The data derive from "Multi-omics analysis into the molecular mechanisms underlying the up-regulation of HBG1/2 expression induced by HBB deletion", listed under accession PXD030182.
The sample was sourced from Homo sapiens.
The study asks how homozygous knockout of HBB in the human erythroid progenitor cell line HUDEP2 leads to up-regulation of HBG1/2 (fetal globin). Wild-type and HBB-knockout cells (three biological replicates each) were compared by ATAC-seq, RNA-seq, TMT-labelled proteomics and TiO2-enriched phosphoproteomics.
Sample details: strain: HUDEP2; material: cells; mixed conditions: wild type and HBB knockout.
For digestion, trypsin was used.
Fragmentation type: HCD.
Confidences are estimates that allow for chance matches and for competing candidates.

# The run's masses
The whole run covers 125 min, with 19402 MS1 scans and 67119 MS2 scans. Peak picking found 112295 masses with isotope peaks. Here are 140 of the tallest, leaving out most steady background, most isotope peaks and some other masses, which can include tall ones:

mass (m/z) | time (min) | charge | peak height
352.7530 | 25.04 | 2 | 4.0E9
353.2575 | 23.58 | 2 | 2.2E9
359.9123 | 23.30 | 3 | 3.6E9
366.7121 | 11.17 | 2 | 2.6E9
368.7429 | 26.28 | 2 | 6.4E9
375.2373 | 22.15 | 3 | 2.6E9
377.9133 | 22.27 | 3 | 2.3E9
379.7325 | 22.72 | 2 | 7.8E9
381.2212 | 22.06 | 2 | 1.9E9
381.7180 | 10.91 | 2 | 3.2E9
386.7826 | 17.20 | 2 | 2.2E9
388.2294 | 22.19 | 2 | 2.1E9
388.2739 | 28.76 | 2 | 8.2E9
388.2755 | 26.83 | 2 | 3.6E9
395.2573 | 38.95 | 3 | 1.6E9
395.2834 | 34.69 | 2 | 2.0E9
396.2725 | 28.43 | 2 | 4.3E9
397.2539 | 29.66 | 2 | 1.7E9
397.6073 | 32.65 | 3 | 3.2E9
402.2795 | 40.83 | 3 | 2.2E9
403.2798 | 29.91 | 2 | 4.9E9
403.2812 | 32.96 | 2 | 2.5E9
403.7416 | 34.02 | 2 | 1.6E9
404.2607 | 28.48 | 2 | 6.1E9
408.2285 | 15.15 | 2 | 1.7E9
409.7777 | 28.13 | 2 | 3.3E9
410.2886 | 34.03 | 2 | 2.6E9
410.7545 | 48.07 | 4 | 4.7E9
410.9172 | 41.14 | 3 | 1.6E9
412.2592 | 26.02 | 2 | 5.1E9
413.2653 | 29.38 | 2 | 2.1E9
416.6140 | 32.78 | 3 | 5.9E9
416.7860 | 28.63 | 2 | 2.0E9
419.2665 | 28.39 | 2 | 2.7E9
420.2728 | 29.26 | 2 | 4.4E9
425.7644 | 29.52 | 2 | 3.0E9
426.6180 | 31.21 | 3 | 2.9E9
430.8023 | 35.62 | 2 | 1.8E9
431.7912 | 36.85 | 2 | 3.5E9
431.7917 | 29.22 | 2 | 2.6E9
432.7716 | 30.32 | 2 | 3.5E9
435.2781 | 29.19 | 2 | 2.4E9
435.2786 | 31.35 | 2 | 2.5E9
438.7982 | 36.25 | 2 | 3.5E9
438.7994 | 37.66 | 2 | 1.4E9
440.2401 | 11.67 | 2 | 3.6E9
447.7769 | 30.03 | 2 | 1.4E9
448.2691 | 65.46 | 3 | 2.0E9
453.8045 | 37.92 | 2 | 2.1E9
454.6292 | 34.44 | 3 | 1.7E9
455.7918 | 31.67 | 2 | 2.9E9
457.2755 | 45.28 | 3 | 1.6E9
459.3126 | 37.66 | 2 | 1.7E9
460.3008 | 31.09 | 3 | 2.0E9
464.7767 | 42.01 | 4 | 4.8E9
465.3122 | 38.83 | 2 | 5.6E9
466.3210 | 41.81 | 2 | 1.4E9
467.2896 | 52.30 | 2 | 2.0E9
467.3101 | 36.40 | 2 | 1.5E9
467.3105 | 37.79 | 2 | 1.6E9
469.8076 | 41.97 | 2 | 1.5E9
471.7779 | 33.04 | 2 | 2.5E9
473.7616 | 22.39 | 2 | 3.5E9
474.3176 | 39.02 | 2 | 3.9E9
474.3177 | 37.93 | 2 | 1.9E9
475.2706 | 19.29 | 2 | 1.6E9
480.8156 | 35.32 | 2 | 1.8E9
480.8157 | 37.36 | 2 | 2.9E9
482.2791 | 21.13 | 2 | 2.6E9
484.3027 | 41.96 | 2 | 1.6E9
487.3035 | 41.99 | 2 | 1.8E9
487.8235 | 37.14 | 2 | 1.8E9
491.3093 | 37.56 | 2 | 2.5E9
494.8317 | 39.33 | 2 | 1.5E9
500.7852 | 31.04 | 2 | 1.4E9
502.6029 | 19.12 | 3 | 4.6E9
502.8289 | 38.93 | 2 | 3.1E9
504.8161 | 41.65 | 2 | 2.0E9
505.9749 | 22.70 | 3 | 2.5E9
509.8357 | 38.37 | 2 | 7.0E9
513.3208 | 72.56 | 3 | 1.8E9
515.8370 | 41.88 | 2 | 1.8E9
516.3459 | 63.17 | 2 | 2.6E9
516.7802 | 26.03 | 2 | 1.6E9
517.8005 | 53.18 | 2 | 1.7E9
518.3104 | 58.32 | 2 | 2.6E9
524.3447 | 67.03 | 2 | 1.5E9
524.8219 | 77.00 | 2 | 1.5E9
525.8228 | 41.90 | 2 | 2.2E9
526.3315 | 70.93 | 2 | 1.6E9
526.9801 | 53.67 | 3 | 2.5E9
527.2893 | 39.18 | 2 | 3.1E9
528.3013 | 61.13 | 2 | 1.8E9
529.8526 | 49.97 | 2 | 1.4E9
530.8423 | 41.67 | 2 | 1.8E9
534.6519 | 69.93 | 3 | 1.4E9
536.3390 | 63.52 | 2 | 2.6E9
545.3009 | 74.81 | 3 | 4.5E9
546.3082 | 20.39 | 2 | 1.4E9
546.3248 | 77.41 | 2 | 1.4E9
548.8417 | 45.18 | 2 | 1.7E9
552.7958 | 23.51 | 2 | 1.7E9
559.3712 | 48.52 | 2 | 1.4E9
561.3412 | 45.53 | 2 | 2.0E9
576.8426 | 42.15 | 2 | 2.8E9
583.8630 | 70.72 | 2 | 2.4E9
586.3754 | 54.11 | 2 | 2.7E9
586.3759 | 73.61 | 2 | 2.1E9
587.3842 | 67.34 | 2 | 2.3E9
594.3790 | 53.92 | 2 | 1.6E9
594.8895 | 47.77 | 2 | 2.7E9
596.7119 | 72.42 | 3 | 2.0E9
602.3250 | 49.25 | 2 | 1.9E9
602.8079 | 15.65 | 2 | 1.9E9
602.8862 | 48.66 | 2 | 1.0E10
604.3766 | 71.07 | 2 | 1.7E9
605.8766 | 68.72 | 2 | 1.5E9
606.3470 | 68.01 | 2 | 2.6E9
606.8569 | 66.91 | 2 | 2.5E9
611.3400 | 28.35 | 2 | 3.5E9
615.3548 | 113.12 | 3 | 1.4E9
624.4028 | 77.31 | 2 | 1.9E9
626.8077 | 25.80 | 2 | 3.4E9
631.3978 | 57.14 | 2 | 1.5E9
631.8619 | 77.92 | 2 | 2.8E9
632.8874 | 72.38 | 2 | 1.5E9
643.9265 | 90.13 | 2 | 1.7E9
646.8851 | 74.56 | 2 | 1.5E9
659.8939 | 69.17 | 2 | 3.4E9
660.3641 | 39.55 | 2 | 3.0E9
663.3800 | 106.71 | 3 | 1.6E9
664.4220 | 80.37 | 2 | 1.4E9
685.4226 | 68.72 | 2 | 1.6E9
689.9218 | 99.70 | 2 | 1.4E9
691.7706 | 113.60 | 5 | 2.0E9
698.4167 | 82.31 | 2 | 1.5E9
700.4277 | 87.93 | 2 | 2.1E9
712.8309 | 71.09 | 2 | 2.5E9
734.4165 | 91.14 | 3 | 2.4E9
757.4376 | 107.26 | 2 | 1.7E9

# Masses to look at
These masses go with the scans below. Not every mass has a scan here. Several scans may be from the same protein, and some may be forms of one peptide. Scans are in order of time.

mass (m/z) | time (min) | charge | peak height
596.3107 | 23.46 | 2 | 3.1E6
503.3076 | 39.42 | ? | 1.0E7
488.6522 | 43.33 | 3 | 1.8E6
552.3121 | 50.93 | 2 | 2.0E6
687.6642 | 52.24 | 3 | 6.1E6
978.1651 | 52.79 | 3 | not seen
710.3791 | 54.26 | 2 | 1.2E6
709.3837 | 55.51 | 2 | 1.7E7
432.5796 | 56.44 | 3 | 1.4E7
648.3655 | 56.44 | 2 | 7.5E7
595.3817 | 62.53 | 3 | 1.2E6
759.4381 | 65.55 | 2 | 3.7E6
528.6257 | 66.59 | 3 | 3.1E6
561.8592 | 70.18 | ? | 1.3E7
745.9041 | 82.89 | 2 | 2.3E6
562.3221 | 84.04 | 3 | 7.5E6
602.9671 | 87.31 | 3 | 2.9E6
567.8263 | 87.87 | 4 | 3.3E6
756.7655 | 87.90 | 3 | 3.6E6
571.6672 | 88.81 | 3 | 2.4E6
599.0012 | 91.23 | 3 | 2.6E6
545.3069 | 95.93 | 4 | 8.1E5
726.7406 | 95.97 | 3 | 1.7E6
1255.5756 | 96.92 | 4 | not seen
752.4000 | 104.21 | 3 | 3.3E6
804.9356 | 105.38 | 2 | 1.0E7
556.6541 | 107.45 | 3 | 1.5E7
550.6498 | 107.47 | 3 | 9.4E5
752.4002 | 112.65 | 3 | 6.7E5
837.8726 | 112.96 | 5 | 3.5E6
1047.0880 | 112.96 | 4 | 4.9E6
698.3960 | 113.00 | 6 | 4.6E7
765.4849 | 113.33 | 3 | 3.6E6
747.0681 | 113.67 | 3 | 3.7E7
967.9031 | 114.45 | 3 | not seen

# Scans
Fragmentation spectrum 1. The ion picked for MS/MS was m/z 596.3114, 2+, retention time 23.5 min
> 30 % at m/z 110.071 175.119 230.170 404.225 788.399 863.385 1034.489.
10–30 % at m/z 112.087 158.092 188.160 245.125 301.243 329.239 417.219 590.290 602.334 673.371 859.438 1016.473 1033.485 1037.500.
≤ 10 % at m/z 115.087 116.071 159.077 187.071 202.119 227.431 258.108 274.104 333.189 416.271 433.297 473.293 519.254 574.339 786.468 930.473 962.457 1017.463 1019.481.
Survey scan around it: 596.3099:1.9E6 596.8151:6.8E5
Matches:
1. (+229.16)-VSGEADAASR, confident
Peaks accounted for: 175.119 is y1; 333.189 is y3; 404.225 is y4; 519.254 is y5; 590.290 is y6; 863.385 is y9; 329.239 is b1; 416.271 is b2; 473.293 is b3; 602.334 is b4; 673.371 is b5; 788.399 is b6; 859.438 is b7; 930.473 is b8; 158.092 is y1-NH3; 245.125 is y2-NH3; 301.243 is a1; 574.339 is a4; 159.077 is internal-AS; 187.071 is internal-GE; 258.108 is internal-GEA; 274.104 is internal-SGE; 112.087 is Imm-R-NH3; 230.170 is cleaved tag

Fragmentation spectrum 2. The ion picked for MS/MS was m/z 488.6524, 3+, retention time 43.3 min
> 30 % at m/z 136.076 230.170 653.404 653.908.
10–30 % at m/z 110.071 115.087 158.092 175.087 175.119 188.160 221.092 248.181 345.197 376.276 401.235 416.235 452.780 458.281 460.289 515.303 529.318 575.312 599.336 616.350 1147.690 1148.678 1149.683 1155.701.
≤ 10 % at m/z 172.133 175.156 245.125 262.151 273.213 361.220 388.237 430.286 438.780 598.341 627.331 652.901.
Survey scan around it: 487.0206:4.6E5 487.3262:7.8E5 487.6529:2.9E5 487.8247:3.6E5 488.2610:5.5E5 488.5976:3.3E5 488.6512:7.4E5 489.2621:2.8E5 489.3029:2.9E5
Matches:
1. (+229.16)-SK(+229.16)TEALK(+229.16), likely
Peaks accounted for: 376.276 is y1; 452.780 is b4++; 230.170 is cleaved tag

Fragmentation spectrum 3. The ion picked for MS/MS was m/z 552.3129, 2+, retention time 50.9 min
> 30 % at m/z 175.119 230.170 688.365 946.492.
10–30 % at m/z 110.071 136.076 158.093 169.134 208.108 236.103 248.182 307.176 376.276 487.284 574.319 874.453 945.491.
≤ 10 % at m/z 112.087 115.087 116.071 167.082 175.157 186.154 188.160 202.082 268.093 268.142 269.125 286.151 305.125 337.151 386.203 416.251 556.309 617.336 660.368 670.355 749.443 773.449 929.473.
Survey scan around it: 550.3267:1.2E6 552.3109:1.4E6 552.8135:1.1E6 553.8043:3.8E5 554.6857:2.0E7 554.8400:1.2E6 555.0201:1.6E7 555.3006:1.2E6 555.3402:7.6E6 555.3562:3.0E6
Matches:
1. (+229.16)-WASNLQR, confident
Peaks accounted for: 175.119 is y1; 617.336 is y5; 416.251 is b1; 487.284 is b2; 574.319 is b3; 688.365 is b4; 158.093 is y1-NH3; 286.151 is y2-NH3; 556.309 is b3-H2O; 670.355 is b4-H2O; 660.368 is a4; 386.203 is internal-ASNL; 112.087 is Imm-R-NH3; 230.170 is cleaved tag

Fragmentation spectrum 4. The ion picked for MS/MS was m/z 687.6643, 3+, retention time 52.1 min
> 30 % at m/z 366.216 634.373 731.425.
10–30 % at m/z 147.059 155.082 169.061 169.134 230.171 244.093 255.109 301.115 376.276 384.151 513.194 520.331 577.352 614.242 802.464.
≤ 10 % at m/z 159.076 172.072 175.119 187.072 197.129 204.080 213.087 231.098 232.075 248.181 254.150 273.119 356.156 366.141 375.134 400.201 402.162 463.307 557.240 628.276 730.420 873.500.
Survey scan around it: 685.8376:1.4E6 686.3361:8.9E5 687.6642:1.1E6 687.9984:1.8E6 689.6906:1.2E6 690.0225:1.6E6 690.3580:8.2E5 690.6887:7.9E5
Matches:
1. [+42.0106]-SGGGTETPVGC[+71.0371]EAAPGGGSK[+229.1629], probable
Peaks accounted for: 376.276 is y1; 463.307 is y2; 520.331 is y3; 577.352 is y4; 634.373 is y5; 731.425 is y6; 366.216 is y6++; 802.464 is y7; 873.500 is y8; 187.072 is b2; 244.093 is b3; 301.115 is b4; 402.162 is b5; 169.061 is b2-H2O; 384.151 is b5-H2O; 513.194 is b6-H2O; 614.242 is b7-H2O; 159.076 is a2; 273.119 is a4; 155.082 is internal-PG; 169.134 is internal-PV-CO; 172.072 is internal-GGG; 197.129 is internal-PV; 204.080 is internal-GC[+71.0371]-CO; 213.087 is internal-TE-H2O; 231.098 is internal-TE; 232.075 is internal-GC[+71.0371]; 254.150 is internal-PVG; 356.156 is internal-PGGGS; 375.134 is internal-C[+71.0371]EA; 557.240 is internal-PVGC[+71.0371]E; 628.276 is internal-PVGC[+71.0371]EA; 230.171 is cleaved tag

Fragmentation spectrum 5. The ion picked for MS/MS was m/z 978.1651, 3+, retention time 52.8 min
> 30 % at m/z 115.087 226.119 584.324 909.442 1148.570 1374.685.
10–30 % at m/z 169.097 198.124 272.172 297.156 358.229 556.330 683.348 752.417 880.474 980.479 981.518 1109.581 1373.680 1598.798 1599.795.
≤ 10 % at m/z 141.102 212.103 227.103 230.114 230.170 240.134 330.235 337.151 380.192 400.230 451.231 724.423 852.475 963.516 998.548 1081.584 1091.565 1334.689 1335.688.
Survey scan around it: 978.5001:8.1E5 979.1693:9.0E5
Matches:
1. (+229.16)-GAPEPAQTQPQPQPQPAAPEGPEQPR, confident
Peaks accounted for: 272.172 is y2; 400.230 is y3; 683.348 is y6; 909.442 is y8; 980.479 is y9; 1148.570 is y11; 1373.680 is y13; 1598.798 is y15; 358.229 is b2; 584.324 is b4; 752.417 is b6; 880.474 is b7; 981.518 is b8; 1109.581 is b9; 1334.689 is b11; 963.516 is b8-H2O; 1091.565 is b9-H2O; 330.235 is a2; 556.330 is a4; 724.423 is a6; 852.475 is a7; 1081.584 is a9; 141.102 is internal-AP-CO; 169.097 is internal-AP; 198.124 is internal-QP-CO; 212.103 is internal-QT-H2O; 226.119 is internal-QP; 227.103 is internal-PE; 230.114 is internal-QT; 240.134 is internal-PAA; 297.156 is internal-PAQ; 451.231 is internal-QPQP; 230.170 is cleaved tag; 1335.688 is b11 isotope; 1374.685 is y13 isotope; 1599.795 is y15 isotope

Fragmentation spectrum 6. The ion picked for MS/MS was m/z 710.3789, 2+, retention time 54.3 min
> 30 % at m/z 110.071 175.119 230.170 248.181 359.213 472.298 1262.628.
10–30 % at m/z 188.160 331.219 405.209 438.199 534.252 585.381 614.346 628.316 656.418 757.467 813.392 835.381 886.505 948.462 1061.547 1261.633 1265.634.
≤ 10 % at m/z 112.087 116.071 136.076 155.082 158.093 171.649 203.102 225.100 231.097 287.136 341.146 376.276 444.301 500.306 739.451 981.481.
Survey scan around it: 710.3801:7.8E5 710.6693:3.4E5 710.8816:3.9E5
Matches:
1. (+229.16)-ELIATEETER, confident
Peaks accounted for: 175.119 is y1; 405.209 is y3; 534.252 is y4; 835.381 is y7; 948.462 is y8; 1061.547 is y9; 359.213 is b1; 472.298 is b2; 585.381 is b3; 656.418 is b4; 757.467 is b5; 886.505 is b6; 158.093 is y1-NH3; 287.136 is y2-NH3; 739.451 is b5-H2O; 331.219 is a1; 444.301 is a2; 203.102 is internal-TE-CO; 231.097 is internal-TE; 112.087 is Imm-R-NH3; 230.170 is cleaved tag

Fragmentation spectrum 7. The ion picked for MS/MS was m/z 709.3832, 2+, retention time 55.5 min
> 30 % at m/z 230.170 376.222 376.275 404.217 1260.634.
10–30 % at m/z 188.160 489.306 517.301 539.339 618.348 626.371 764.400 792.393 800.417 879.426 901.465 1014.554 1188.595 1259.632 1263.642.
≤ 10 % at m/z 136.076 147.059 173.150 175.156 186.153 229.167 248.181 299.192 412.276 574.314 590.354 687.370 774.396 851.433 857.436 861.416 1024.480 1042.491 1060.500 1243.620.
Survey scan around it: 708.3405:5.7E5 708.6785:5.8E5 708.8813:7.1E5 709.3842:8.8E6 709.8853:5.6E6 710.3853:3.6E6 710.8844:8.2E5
Matches:
1. [+229.1629]-C[+71.0371]ISAM[+15.9949]GYK[+229.1629], probable
Peaks accounted for: 376.275 is y1; 539.339 is y2; 901.465 is y6; 1014.554 is y7; 404.217 is b1; 517.301 is b2; 879.426 is b6; 1042.491 is b7; 861.416 is b6-H2O; 1024.480 is b7-H2O; 376.222 is a1; 489.306 is a2; 851.433 is a6; 136.076 is Imm-Y; 230.170 is cleaved tag

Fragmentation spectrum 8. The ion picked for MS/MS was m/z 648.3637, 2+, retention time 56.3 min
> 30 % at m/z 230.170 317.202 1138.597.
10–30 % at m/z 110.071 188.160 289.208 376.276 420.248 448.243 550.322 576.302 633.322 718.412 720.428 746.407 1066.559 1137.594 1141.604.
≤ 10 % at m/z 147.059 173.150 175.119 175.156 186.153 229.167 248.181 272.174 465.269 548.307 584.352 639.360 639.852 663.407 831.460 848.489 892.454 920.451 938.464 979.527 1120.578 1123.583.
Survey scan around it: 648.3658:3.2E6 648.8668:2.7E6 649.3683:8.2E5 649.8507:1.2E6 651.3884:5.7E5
Matches:
1. [+229.1629]-SMQGLC[+71.0371]K[+229.1629], probable
Peaks accounted for: 376.276 is y1; 550.322 is y2; 663.407 is y3; 720.428 is y4; 848.489 is y5; 979.527 is y6; 317.202 is b1; 448.243 is b2; 576.302 is b3; 633.322 is b4; 746.407 is b5; 920.451 is b6; 831.460 is y5-NH3; 289.208 is a1; 420.248 is a2; 548.307 is a3; 718.412 is a5; 892.454 is a6; 639.360 is precursor-H2O++; 639.852 is precursor-NH3++; 230.170 is cleaved tag

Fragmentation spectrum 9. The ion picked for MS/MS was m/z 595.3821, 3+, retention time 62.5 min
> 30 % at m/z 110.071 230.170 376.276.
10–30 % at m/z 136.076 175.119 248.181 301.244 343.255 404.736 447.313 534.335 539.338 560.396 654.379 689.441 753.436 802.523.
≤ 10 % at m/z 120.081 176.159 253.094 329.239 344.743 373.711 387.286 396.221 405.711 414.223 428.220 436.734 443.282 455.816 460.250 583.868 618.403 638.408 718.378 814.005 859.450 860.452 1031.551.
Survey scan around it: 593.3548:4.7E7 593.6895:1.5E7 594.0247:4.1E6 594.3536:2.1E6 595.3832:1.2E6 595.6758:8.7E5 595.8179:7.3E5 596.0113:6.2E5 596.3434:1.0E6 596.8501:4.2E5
Matches:
1. (+229.16)-K(+229.16)TLHEVLEK(+229.16), confident
Peaks accounted for: 376.276 is y1; 618.403 is y3; 344.743 is b2++; 534.335 is b5++; 583.868 is b6++; 110.071 is Imm-H; 230.170 is cleaved tag

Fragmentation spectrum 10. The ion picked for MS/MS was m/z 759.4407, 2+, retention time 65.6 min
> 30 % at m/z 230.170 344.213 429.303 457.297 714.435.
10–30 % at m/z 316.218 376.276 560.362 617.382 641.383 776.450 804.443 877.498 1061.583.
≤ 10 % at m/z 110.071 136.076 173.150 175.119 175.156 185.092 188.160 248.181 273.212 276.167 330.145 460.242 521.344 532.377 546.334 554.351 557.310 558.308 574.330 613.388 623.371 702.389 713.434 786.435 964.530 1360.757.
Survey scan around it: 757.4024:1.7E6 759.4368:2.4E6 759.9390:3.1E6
Matches:
1. (+229.16)-NLPSYPGPSK(+229.16), confident
Peaks accounted for: 376.276 is y1; 560.362 is y3; 617.382 is y4; 714.435 is y5; 877.498 is y6; 964.530 is y7; 1061.583 is y8; 344.213 is b1; 457.297 is b2; 554.351 is b3; 641.383 is b4; 804.443 is b5; 623.371 is b4-H2O; 786.435 is b5-H2O; 316.218 is a1; 429.303 is a2; 613.388 is a4; 776.450 is a5; 185.092 is internal-PS; 136.076 is Imm-Y; 230.170 is cleaved tag

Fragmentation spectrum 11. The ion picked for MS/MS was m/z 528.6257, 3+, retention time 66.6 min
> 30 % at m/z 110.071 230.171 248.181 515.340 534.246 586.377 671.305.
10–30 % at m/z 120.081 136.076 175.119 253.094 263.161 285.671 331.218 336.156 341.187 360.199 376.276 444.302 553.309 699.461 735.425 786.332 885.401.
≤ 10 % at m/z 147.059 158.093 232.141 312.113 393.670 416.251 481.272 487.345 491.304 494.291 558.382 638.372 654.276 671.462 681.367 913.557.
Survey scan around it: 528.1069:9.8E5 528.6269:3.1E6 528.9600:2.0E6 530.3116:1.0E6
Matches:
1. [+229.1629]-TLAALVDHC[+71.0371]QGR, probable
Peaks accounted for: 175.119 is y1; 232.141 is y2; 360.199 is y3; 534.246 is y4; 671.305 is y5; 336.156 is y5++; 786.332 is y6; 393.670 is y6++; 885.401 is y7; 331.218 is b1; 444.302 is b2; 515.340 is b3; 586.377 is b4; 699.461 is b5; 913.557 is b7; 158.093 is y1-NH3; 654.276 is y5-NH3; 487.345 is a3; 558.382 is a4; 671.462 is a5; 253.094 is internal-DH; 312.113 is internal-HC[+71.0371]; 110.071 is Imm-H; 230.171 is cleaved tag

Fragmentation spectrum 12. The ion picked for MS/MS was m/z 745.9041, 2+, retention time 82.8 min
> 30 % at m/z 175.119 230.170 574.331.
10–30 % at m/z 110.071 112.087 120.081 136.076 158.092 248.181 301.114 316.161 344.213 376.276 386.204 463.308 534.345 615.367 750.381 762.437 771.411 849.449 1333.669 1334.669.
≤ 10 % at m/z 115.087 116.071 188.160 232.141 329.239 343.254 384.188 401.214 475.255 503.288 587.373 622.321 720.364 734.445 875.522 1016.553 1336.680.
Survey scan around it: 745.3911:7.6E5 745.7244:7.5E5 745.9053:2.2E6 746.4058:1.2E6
Matches:
1. (+229.16)-NMFQVIQPER, confident
Peaks accounted for: 175.119 is y1; 401.214 is y3; 1016.553 is y8; 344.213 is b1; 475.255 is b2; 622.321 is b3; 750.381 is b4; 849.449 is b5; 158.092 is y1-NH3; 384.188 is y3-NH3; 112.087 is Imm-R-NH3; 120.081 is Imm-F; 230.170 is cleaved tag

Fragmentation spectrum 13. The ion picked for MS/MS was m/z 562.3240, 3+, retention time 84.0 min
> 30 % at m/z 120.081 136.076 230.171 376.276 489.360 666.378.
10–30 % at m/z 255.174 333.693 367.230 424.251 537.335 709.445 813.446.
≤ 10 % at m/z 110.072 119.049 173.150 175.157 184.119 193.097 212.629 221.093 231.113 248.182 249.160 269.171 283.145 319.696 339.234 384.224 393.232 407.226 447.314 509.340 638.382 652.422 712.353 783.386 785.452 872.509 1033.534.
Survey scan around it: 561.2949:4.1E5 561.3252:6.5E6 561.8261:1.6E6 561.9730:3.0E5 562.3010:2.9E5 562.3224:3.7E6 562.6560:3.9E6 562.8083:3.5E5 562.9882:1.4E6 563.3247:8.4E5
Matches:
1. (+229.16)-HGLEFYGYIK(+229.16), probable
Peaks accounted for: 376.276 is y1; 489.360 is y2; 652.422 is y3; 709.445 is y4; 872.509 is y5; 367.230 is b1; 184.119 is b1++; 424.251 is b2; 212.629 is b2++; 537.335 is b3; 269.171 is b3++; 666.378 is b4; 333.693 is b4++; 813.446 is b5; 407.226 is b5++; 1033.534 is b7; 339.234 is a1; 509.340 is a3; 638.382 is a4; 785.452 is a5; 193.097 is internal-YG-CO; 221.093 is internal-YG; 110.072 is Imm-H; 120.081 is Imm-F; 136.076 is Imm-Y; 230.171 is cleaved tag

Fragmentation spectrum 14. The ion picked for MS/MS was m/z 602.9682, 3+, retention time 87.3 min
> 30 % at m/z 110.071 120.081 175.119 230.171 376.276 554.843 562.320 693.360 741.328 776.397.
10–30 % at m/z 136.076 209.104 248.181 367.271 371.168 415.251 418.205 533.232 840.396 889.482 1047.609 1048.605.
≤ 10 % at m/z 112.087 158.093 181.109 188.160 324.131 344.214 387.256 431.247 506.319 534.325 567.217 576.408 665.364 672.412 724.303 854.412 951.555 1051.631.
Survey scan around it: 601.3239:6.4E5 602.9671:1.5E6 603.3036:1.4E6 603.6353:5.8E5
Matches:
1. (+229.16)-NAFMM(+15.99)LIHADQDR, confident
Peaks accounted for: 175.119 is y1; 418.205 is y3; 533.232 is y4; 741.328 is y6; 371.168 is y6++; 854.412 is y7; 344.214 is b1; 415.251 is b2; 562.320 is b3; 693.360 is b4; 840.396 is b5; 158.093 is y1-NH3; 724.303 is y6-NH3; 776.397 is b5-CH4SO; 889.482 is b6-CH4SO; 387.256 is a2; 534.325 is a3; 665.364 is a4; 181.109 is internal-HA-CO; 209.104 is internal-HA; 324.131 is internal-HAD; 110.071 is Imm-H; 112.087 is Imm-R-NH3; 120.081 is Imm-F; 230.171 is cleaved tag

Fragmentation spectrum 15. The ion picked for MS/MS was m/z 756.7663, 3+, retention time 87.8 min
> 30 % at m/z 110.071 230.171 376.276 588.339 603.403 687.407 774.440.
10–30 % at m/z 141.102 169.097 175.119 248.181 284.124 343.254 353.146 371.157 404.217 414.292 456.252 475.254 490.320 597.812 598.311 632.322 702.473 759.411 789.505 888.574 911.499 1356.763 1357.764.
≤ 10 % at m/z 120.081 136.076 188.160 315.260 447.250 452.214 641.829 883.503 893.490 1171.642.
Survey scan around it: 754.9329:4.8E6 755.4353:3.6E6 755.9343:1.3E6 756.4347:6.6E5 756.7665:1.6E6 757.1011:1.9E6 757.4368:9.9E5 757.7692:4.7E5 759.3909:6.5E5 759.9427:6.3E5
Matches:
1. [+229.1629]-C[+71.0371]AIVSHPADSVVSVLNK[+229.1629], probable
Peaks accounted for: 376.276 is y1; 490.320 is y2; 603.403 is y3; 702.473 is y4; 789.505 is y5; 888.574 is y6; 404.217 is b1; 475.254 is b2; 588.339 is b3; 687.407 is b4; 774.440 is b5; 911.499 is b6; 456.252 is b6++; 597.812 is b9++; 893.490 is b6-H2O; 632.322 is b10-H2O++; 883.503 is a6; 141.102 is internal-PA-CO; 169.097 is internal-PA; 284.124 is internal-PAD; 371.157 is internal-PADS; 110.071 is Imm-H; 230.171 is cleaved tag; 598.311 is b9++ isotope

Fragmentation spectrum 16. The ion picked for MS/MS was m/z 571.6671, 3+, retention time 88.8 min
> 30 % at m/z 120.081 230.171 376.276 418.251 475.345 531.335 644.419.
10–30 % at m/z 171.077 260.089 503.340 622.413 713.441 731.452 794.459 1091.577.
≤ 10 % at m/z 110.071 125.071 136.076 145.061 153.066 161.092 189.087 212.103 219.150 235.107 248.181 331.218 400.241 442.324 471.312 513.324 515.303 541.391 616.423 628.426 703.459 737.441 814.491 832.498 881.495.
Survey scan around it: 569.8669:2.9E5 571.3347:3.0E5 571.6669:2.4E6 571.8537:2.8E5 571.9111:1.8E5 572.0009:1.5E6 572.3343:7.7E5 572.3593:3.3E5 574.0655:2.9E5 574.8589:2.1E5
Matches:
1. (+229.16)-TSILSTSGDFVK(+229.16), confident
Peaks accounted for: 376.276 is y1; 475.345 is y2; 622.413 is y3; 737.441 is y4; 794.459 is y5; 881.495 is y6; 331.218 is b1; 418.251 is b2; 531.335 is b3; 644.419 is b4; 731.452 is b5; 832.498 is b6; 1091.577 is b9; 400.241 is b2-H2O; 513.324 is b3-H2O; 713.441 is b5-H2O; 814.491 is b6-H2O; 503.340 is a3; 616.423 is a4; 703.459 is a5; 145.061 is internal-SG; 161.092 is internal-ST-CO; 171.077 is internal-ST-H2O; 189.087 is internal-ST; 260.089 is internal-SGD; 120.081 is Imm-F; 230.171 is cleaved tag

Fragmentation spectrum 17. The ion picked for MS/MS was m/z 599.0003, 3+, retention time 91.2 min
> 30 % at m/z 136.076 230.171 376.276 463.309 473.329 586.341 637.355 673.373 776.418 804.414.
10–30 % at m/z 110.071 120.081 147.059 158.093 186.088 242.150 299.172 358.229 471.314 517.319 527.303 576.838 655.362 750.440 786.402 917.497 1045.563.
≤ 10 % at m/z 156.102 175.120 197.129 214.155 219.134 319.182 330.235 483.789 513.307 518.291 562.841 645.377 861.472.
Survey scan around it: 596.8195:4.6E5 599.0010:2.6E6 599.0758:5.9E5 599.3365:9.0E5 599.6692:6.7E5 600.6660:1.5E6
Matches:
1. [+229.1629]-QLDSMIQLC[+71.0371]SK[+229.1629], probable
Peaks accounted for: 376.276 is y1; 463.309 is y2; 637.355 is y3; 319.182 is y3++; 750.440 is y4; 358.229 is b1; 471.314 is b2; 586.341 is b3; 673.373 is b4; 804.414 is b5; 917.497 is b6; 1045.563 is b7; 861.472 is y5-NH3; 655.362 is b4-H2O; 786.402 is b5-H2O; 330.235 is a1; 645.377 is a4; 776.418 is a5; 214.155 is internal-IQ-CO; 242.150 is internal-IQ; 230.171 is cleaved tag

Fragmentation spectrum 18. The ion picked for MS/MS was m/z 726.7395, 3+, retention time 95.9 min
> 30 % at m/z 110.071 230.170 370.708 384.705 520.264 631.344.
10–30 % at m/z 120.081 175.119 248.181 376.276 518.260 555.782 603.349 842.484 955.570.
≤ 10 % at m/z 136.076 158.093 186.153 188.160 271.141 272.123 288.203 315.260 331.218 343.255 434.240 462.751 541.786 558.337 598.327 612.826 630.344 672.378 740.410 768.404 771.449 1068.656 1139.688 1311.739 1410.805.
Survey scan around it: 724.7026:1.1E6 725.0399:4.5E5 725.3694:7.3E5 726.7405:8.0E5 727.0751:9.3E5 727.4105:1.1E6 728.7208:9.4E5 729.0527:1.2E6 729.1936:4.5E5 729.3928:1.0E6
Matches:
1. [+229.1629]-C[+71.0371]GGLHVGDAILAVNGVNLR, probable
Peaks accounted for: 175.119 is y1; 288.203 is y2; 558.337 is y5; 672.378 is y6; 771.449 is y7; 842.484 is y8; 955.570 is y9; 1068.656 is y10; 1139.688 is y11; 1311.739 is y13; 1410.805 is y14; 518.260 is b3; 631.344 is b4; 768.404 is b5; 384.705 is b5++; 434.240 is b6++; 462.751 is b7++; 520.264 is b8++; 555.782 is b9++; 158.093 is y1-NH3; 603.349 is a4; 740.410 is a5; 271.141 is internal-VNG; 272.123 is internal-VGD; 110.071 is Imm-H; 230.170 is cleaved tag

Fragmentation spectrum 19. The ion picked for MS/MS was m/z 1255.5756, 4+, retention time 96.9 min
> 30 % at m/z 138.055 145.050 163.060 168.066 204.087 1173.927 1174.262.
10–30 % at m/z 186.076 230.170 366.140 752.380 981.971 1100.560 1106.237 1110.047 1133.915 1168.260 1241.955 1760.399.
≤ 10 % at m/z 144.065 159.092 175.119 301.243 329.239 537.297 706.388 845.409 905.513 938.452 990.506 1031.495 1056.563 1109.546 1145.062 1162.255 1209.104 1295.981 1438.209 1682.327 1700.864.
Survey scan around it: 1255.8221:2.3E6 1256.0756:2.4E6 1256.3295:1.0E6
Matches:
1. [+229.1629]-VN[+1702.5813]GTWLQAGVVSWGEGC[+71.0371]AQPNRPGIYTR, probable
Peaks accounted for: 175.119 is y1; 706.388 is y6; 537.297 is y9++; 752.380 is y13++; 845.409 is y15++; 938.452 is y16++; 981.971 is y17++; 1031.495 is y18++; 1109.546 is y20++; 1145.062 is y21++; 1209.104 is y22++; 329.239 is b1; 1056.563 is y9-NH3; 301.243 is a1; 138.055 is HexNAc fragment; 144.065 is HexNAc fragment; 168.066 is HexNAc-2H2O; 186.076 is HexNAc-H2O; 204.087 is HexNAc; 366.140 is HexHexNAc; 1106.237 is Y0+++; 1173.927 is Y1+++; 1760.399 is Y1++; 159.092 is Imm-W; 230.170 is cleaved tag; 1110.047 is y20++ isotope; 1174.262 is Y1+++ isotope

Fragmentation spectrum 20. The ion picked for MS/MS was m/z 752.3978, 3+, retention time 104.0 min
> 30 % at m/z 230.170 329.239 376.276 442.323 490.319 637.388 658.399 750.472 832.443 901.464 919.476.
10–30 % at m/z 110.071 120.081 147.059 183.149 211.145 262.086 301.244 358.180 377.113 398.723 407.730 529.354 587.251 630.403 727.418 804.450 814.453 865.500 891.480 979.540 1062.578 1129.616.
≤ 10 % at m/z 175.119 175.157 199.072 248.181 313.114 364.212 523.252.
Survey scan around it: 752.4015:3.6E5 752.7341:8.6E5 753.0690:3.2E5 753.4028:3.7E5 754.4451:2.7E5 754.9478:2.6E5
Matches:
1. [+229.1629]-VLSEC[+71.0371]SPLM[+15.9949]NDIFNK[+229.1629], probable
Peaks accounted for: 376.276 is y1; 490.319 is y2; 637.388 is y3; 750.472 is y4; 865.500 is y5; 979.540 is y6; 329.239 is b1; 442.323 is b2; 529.354 is b3; 658.399 is b4; 832.443 is b5; 919.476 is b6; 1129.616 is b8; 1062.578 is y7-CH4SO; 901.464 is b6-H2O; 301.244 is a1; 630.403 is a4; 804.450 is a5; 891.480 is a6; 183.149 is internal-PL-CO; 211.145 is internal-PL; 262.086 is internal-C[+71.0371]S; 358.180 is internal-PLM[+15.9949]; 377.113 is internal-M[+15.9949]ND; 587.251 is internal-PLM[+15.9949]ND; 120.081 is Imm-F; 230.170 is cleaved tag

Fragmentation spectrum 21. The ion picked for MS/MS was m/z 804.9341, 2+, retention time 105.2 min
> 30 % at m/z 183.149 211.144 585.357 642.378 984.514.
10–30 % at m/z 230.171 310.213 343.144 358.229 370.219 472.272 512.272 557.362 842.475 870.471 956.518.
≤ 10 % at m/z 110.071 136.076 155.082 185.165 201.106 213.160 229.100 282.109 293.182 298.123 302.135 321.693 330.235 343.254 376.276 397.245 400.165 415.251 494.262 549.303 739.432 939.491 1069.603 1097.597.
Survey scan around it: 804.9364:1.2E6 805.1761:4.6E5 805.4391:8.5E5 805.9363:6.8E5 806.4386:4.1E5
Matches: no confident match

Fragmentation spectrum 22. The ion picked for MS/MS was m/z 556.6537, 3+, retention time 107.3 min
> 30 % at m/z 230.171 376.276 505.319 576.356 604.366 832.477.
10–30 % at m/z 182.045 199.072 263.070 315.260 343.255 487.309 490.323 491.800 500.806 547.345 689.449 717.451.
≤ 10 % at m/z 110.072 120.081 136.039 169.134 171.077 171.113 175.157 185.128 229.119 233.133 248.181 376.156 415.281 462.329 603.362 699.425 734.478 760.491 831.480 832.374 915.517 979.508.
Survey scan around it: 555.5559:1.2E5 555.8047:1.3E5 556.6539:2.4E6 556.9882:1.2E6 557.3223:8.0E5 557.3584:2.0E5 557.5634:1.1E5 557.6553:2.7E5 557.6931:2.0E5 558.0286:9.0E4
Matches:
1. (+229.16)-IFGGLDM(+15.99)LAEK(+229.16), confident
Peaks accounted for: 376.276 is y1; 505.319 is y2; 576.356 is y3; 343.255 is b1; 490.323 is b2; 547.345 is b3; 604.366 is b4; 717.451 is b5; 832.477 is b6; 979.508 is b7; 487.309 is y2-H2O; 915.517 is b7-CH4SO; 315.260 is a1; 462.329 is a2; 171.113 is internal-GL; 185.128 is internal-LA; 229.119 is internal-LD; 263.070 is internal-DM(+15.99); 376.156 is internal-LDM(+15.99); 120.081 is Imm-F; 230.171 is cleaved tag

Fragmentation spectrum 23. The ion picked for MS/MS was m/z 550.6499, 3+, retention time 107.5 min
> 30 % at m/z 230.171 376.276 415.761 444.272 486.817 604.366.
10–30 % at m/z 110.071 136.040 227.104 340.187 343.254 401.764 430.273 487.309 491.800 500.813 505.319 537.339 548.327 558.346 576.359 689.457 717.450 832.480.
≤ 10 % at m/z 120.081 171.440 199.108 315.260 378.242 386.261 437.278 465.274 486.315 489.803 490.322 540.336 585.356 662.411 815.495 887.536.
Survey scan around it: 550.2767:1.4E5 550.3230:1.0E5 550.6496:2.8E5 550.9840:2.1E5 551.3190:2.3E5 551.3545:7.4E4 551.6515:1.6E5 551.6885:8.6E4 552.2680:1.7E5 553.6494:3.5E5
Matches: not identified

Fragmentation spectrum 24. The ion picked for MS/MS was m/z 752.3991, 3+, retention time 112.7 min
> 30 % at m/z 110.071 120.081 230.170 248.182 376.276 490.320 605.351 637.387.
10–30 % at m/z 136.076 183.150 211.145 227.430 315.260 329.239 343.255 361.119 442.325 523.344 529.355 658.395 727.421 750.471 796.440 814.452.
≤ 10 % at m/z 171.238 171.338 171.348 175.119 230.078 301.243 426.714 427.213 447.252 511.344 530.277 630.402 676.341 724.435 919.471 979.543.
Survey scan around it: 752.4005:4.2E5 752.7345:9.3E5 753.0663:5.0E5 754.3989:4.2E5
Same precursor as scan 20, but 9 min later. Recurring here: that scan's b3, b4, b6, y1, y2, y3, y4 and y6.
Matches:
1. [+229.1629]-VLSEC[+71.0371]SPLM[+15.9949]NDIFNK[+229.1629], probable
Peaks accounted for: 376.276 is y1; 490.320 is y2; 637.387 is y3; 750.471 is y4; 979.543 is y6; 329.239 is b1; 442.325 is b2; 529.355 is b3; 658.395 is b4; 919.471 is b6; 511.344 is b3-H2O; 301.243 is a1; 630.402 is a4; 183.150 is internal-PL-CO; 211.145 is internal-PL; 230.078 is internal-ND; 120.081 is Imm-F; 230.170 is cleaved tag

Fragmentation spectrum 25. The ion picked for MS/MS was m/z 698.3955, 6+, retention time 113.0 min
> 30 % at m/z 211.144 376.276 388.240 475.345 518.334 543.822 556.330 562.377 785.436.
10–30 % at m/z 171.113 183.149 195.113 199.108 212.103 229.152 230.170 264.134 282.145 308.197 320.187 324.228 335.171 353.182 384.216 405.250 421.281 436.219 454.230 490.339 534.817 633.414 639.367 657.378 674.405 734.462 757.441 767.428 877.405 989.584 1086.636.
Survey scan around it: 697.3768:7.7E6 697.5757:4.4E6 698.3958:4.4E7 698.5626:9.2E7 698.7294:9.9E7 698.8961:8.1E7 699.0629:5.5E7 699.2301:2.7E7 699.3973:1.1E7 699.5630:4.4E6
Matches:
1. (+229.16)-ASPATQPPPLLPPSATGPDATVGGPAPTPLLPPSATASVK(+229.16), probable
Peaks accounted for: 376.276 is y1; 475.345 is y2; 562.377 is y3; 633.414 is y4; 734.462 is y5; 989.584 is y8; 1086.636 is y9; 543.822 is y9++; 388.240 is b2; 556.330 is b4; 657.378 is b5; 785.436 is b6; 534.817 is y9-H2O++; 639.367 is b5-H2O; 767.428 is b6-H2O; 757.441 is a6; 171.113 is internal-PT-CO; 183.149 is internal-PL-CO; 195.113 is internal-PP; 199.108 is internal-PT; 211.144 is internal-PL; 212.103 is internal-GGP; 264.134 is internal-PPS-H2O; 282.145 is internal-PPS; 308.197 is internal-PPL; 324.228 is internal-PLL; 353.182 is internal-PPSA; 405.250 is internal-PPPL; 421.281 is internal-PPLL; 454.230 is internal-PPSAT; 518.334 is internal-PPPLL; 230.170 is cleaved tag

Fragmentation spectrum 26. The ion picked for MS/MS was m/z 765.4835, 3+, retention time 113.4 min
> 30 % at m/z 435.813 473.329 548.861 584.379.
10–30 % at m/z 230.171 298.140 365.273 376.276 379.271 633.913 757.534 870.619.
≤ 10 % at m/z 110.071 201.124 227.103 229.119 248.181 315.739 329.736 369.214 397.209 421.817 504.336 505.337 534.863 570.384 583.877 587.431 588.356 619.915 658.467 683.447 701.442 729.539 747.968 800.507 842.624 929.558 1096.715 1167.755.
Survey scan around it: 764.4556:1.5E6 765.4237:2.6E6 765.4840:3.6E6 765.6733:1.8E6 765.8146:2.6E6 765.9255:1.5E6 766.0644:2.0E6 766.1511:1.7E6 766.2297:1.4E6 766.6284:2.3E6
Matches:
1. (+229.16)-K(+229.16)AVIPEAVVEVLDPK(+229.16), confident
Peaks accounted for: 376.276 is y1; 473.329 is y2; 588.356 is y3; 701.442 is y4; 800.507 is y5; 929.558 is y6; 587.431 is b1; 658.467 is b2; 329.736 is b2++; 757.534 is b3; 379.271 is b3++; 870.619 is b4; 435.813 is b4++; 1096.715 is b6; 548.861 is b6++; 1167.755 is b7; 584.379 is b7++; 633.913 is b8++; 683.447 is b9++; 747.968 is b10++; 729.539 is a3; 842.624 is a4; 201.124 is internal-VE-CO; 227.103 is internal-PE; 229.119 is internal-VE; 298.140 is internal-PEA; 397.209 is internal-PEAV; 230.171 is cleaved tag

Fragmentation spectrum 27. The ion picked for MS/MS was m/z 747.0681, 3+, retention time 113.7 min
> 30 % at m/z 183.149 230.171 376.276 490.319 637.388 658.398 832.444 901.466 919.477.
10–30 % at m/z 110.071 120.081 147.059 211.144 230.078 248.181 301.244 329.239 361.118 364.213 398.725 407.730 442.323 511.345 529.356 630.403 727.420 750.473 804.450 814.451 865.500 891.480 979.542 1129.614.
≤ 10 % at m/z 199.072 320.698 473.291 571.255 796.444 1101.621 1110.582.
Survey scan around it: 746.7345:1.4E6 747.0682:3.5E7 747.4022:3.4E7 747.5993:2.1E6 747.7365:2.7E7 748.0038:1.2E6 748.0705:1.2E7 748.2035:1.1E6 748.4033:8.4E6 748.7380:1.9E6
Compared with scan 20, this peptide measures about 15.99 Da lighter. Recurring here: that scan's b6, b8, y1, y2, y3, y4, y5 and y6.
Matches:
1. [+229.1629]-VLSEC[+71.0371]SPLMNDIFNK[+229.1629], probable
Peaks accounted for: 376.276 is y1; 490.319 is y2; 637.388 is y3; 750.473 is y4; 865.500 is y5; 979.542 is y6; 1110.582 is y7; 329.239 is b1; 442.323 is b2; 529.356 is b3; 658.398 is b4; 832.444 is b5; 919.477 is b6; 1129.614 is b8; 473.291 is y2-NH3; 511.345 is b3-H2O; 901.466 is b6-H2O; 301.244 is a1; 630.403 is a4; 804.450 is a5; 891.480 is a6; 1101.621 is a8; 183.149 is internal-PL-CO; 211.144 is internal-PL; 230.078 is internal-ND; 361.118 is internal-MND; 571.255 is internal-PLMND; 120.081 is Imm-F; 230.171 is cleaved tag

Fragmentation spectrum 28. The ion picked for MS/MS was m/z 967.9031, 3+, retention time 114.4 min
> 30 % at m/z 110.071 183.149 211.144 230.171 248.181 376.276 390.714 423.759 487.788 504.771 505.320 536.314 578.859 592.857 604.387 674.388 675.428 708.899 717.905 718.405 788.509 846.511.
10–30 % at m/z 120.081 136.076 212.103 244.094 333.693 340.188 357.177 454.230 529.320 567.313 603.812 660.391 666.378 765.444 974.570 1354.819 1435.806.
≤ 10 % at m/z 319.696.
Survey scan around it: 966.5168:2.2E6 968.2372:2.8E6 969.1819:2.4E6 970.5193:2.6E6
Matches:
1. (+229.16)-SK(+229.16)GDQPLYSIPIENILAVEK(+229.16), confident
Peaks accounted for: 376.276 is y1; 505.320 is y2; 604.387 is y3; 675.428 is y4; 788.509 is y5; 1354.819 is y10; 846.511 is b4; 423.759 is b4++; 974.570 is b5; 487.788 is b5++; 536.314 is b6++; 592.857 is b7++; 674.388 is b8++; 717.905 is b9++; 708.899 is b9-H2O++; 765.444 is b10-H2O++; 183.149 is internal-PL-CO; 211.144 is internal-PL; 244.094 is internal-DQ; 340.188 is internal-PIE; 357.177 is internal-IEN; 454.230 is internal-DQPL; 567.313 is internal-PIENI; 136.076 is Imm-Y; 230.171 is cleaved tag; 718.405 is b9++ isotope

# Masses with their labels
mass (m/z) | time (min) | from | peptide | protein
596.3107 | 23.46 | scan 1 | (+229.16)-VSGEADAASR | PPM1F
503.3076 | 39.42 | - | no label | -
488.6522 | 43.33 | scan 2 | (+229.16)-SK(+229.16)TEALK(+229.16) (uncertain) | COPB1, if the peptide is right
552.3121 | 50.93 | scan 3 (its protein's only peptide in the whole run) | (+229.16)-WASNLQR | ZNF707 (rests on one peptide)
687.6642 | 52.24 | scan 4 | [+42.0106]-SGGGTETPVGC[+71.0371]EAAPGGGSK[+229.1629] | BLOC1S5
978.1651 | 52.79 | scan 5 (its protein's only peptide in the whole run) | (+229.16)-GAPEPAQTQPQPQPQPAAPEGPEQPR | MMP24OS (rests on one peptide)
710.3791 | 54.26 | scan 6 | (+229.16)-ELIATEETER | MTURN
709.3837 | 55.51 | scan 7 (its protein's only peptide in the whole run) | [+229.1629]-C[+71.0371]ISAM[+15.9949]GYK[+229.1629] | LPXN (rests on one peptide)
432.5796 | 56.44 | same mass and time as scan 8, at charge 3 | [+229.1629]-SMQGLC[+71.0371]K[+229.1629] | SLC25A3
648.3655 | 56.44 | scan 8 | [+229.1629]-SMQGLC[+71.0371]K[+229.1629] | SLC25A3
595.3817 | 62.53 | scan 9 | (+229.16)-K(+229.16)TLHEVLEK(+229.16) | MTURN
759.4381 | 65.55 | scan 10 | (+229.16)-NLPSYPGPSK(+229.16) | RASA3
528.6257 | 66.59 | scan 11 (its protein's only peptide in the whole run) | [+229.1629]-TLAALVDHC[+71.0371]QGR | TUBGCP3 (rests on one peptide)
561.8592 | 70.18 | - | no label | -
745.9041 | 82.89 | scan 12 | (+229.16)-NMFQVIQPER | RASA3
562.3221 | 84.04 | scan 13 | (+229.16)-HGLEFYGYIK(+229.16) | PRMT3
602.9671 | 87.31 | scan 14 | (+229.16)-NAFMM(+15.99)LIHADQDR | COPB1
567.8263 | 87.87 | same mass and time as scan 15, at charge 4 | [+229.1629]-C[+71.0371]AIVSHPADSVVSVLNK[+229.1629] | SLC25A3
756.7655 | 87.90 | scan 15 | [+229.1629]-C[+71.0371]AIVSHPADSVVSVLNK[+229.1629] | SLC25A3
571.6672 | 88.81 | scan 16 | (+229.16)-TSILSTSGDFVK(+229.16) | BARD1
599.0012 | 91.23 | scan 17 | [+229.1629]-QLDSMIQLC[+71.0371]SK[+229.1629] | BARD1
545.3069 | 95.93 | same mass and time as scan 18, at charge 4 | [+229.1629]-C[+71.0371]GGLHVGDAILAVNGVNLR | GOPC
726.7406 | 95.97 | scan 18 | [+229.1629]-C[+71.0371]GGLHVGDAILAVNGVNLR | GOPC
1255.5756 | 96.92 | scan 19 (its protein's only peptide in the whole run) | [+229.1629]-VN[+1702.5813]GTWLQAGVVSWGEGC[+71.0371]AQPNRPGIYTR | TPSB2 (or a close relative) (rests on one peptide)
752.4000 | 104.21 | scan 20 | [+229.1629]-VLSEC[+71.0371]SPLM[+15.9949]NDIFNK[+229.1629] | COPB1
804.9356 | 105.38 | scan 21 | no label | -
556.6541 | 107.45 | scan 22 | (+229.16)-IFGGLDM(+15.99)LAEK(+229.16) | ANP32B
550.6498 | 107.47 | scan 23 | no label | -
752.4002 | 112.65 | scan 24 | [+229.1629]-VLSEC[+71.0371]SPLM[+15.9949]NDIFNK[+229.1629] | COPB1
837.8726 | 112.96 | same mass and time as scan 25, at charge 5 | (+229.16)-ASPATQPPPLLPPSATGPDATVGGPAPTPLLPPSATASVK(+229.16) | KHDRBS1
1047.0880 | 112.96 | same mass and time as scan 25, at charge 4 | (+229.16)-ASPATQPPPLLPPSATGPDATVGGPAPTPLLPPSATASVK(+229.16) | KHDRBS1
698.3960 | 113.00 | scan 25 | (+229.16)-ASPATQPPPLLPPSATGPDATVGGPAPTPLLPPSATASVK(+229.16) | KHDRBS1
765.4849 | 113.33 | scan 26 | (+229.16)-K(+229.16)AVIPEAVVEVLDPK(+229.16) | PRMT3
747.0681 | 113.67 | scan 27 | [+229.1629]-VLSEC[+71.0371]SPLMNDIFNK[+229.1629] | COPB1
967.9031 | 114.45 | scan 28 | (+229.16)-SK(+229.16)GDQPLYSIPIENILAVEK(+229.16) | RASA3

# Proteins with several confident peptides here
- Scans 6 and 9: 2 peptides of Maturin (MTURN, Q8N3F0). These scans cover residues 20-29 and 80-88 of its 131 residues.
- Scans 8 and 15: 2 peptides of Solute carrier family 25 member 3 (SLC25A3, Q00325). These scans cover residues 131-137 and 277-293 of its 362 residues.
- Scans 10, 12 and 28: 3 peptides of Ras GTPase-activating protein 3 (RASA3, Q14644). These scans cover residues 23-32, 615-634 and 644-653 of its 834 residues.
- Scans 13 and 26: 2 peptides of Protein arginine N-methyltransferase 3 (PRMT3, O60678). These scans cover residues 82-91 and 396-410 of its 531 residues.
- Scans 14, 20, 24 and 27: 2 peptides of Coatomer subunit beta (COPB1, P53618). These scans cover residues 192-204 and 619-633 of its 953 residues. Scan 2 may belong here too.
- Scans 16 and 17: 2 peptides of BRCA1-associated RING domain protein 1 (BARD1, Q99728). These scans cover residues 100-110 and 338-349 of its 777 residues.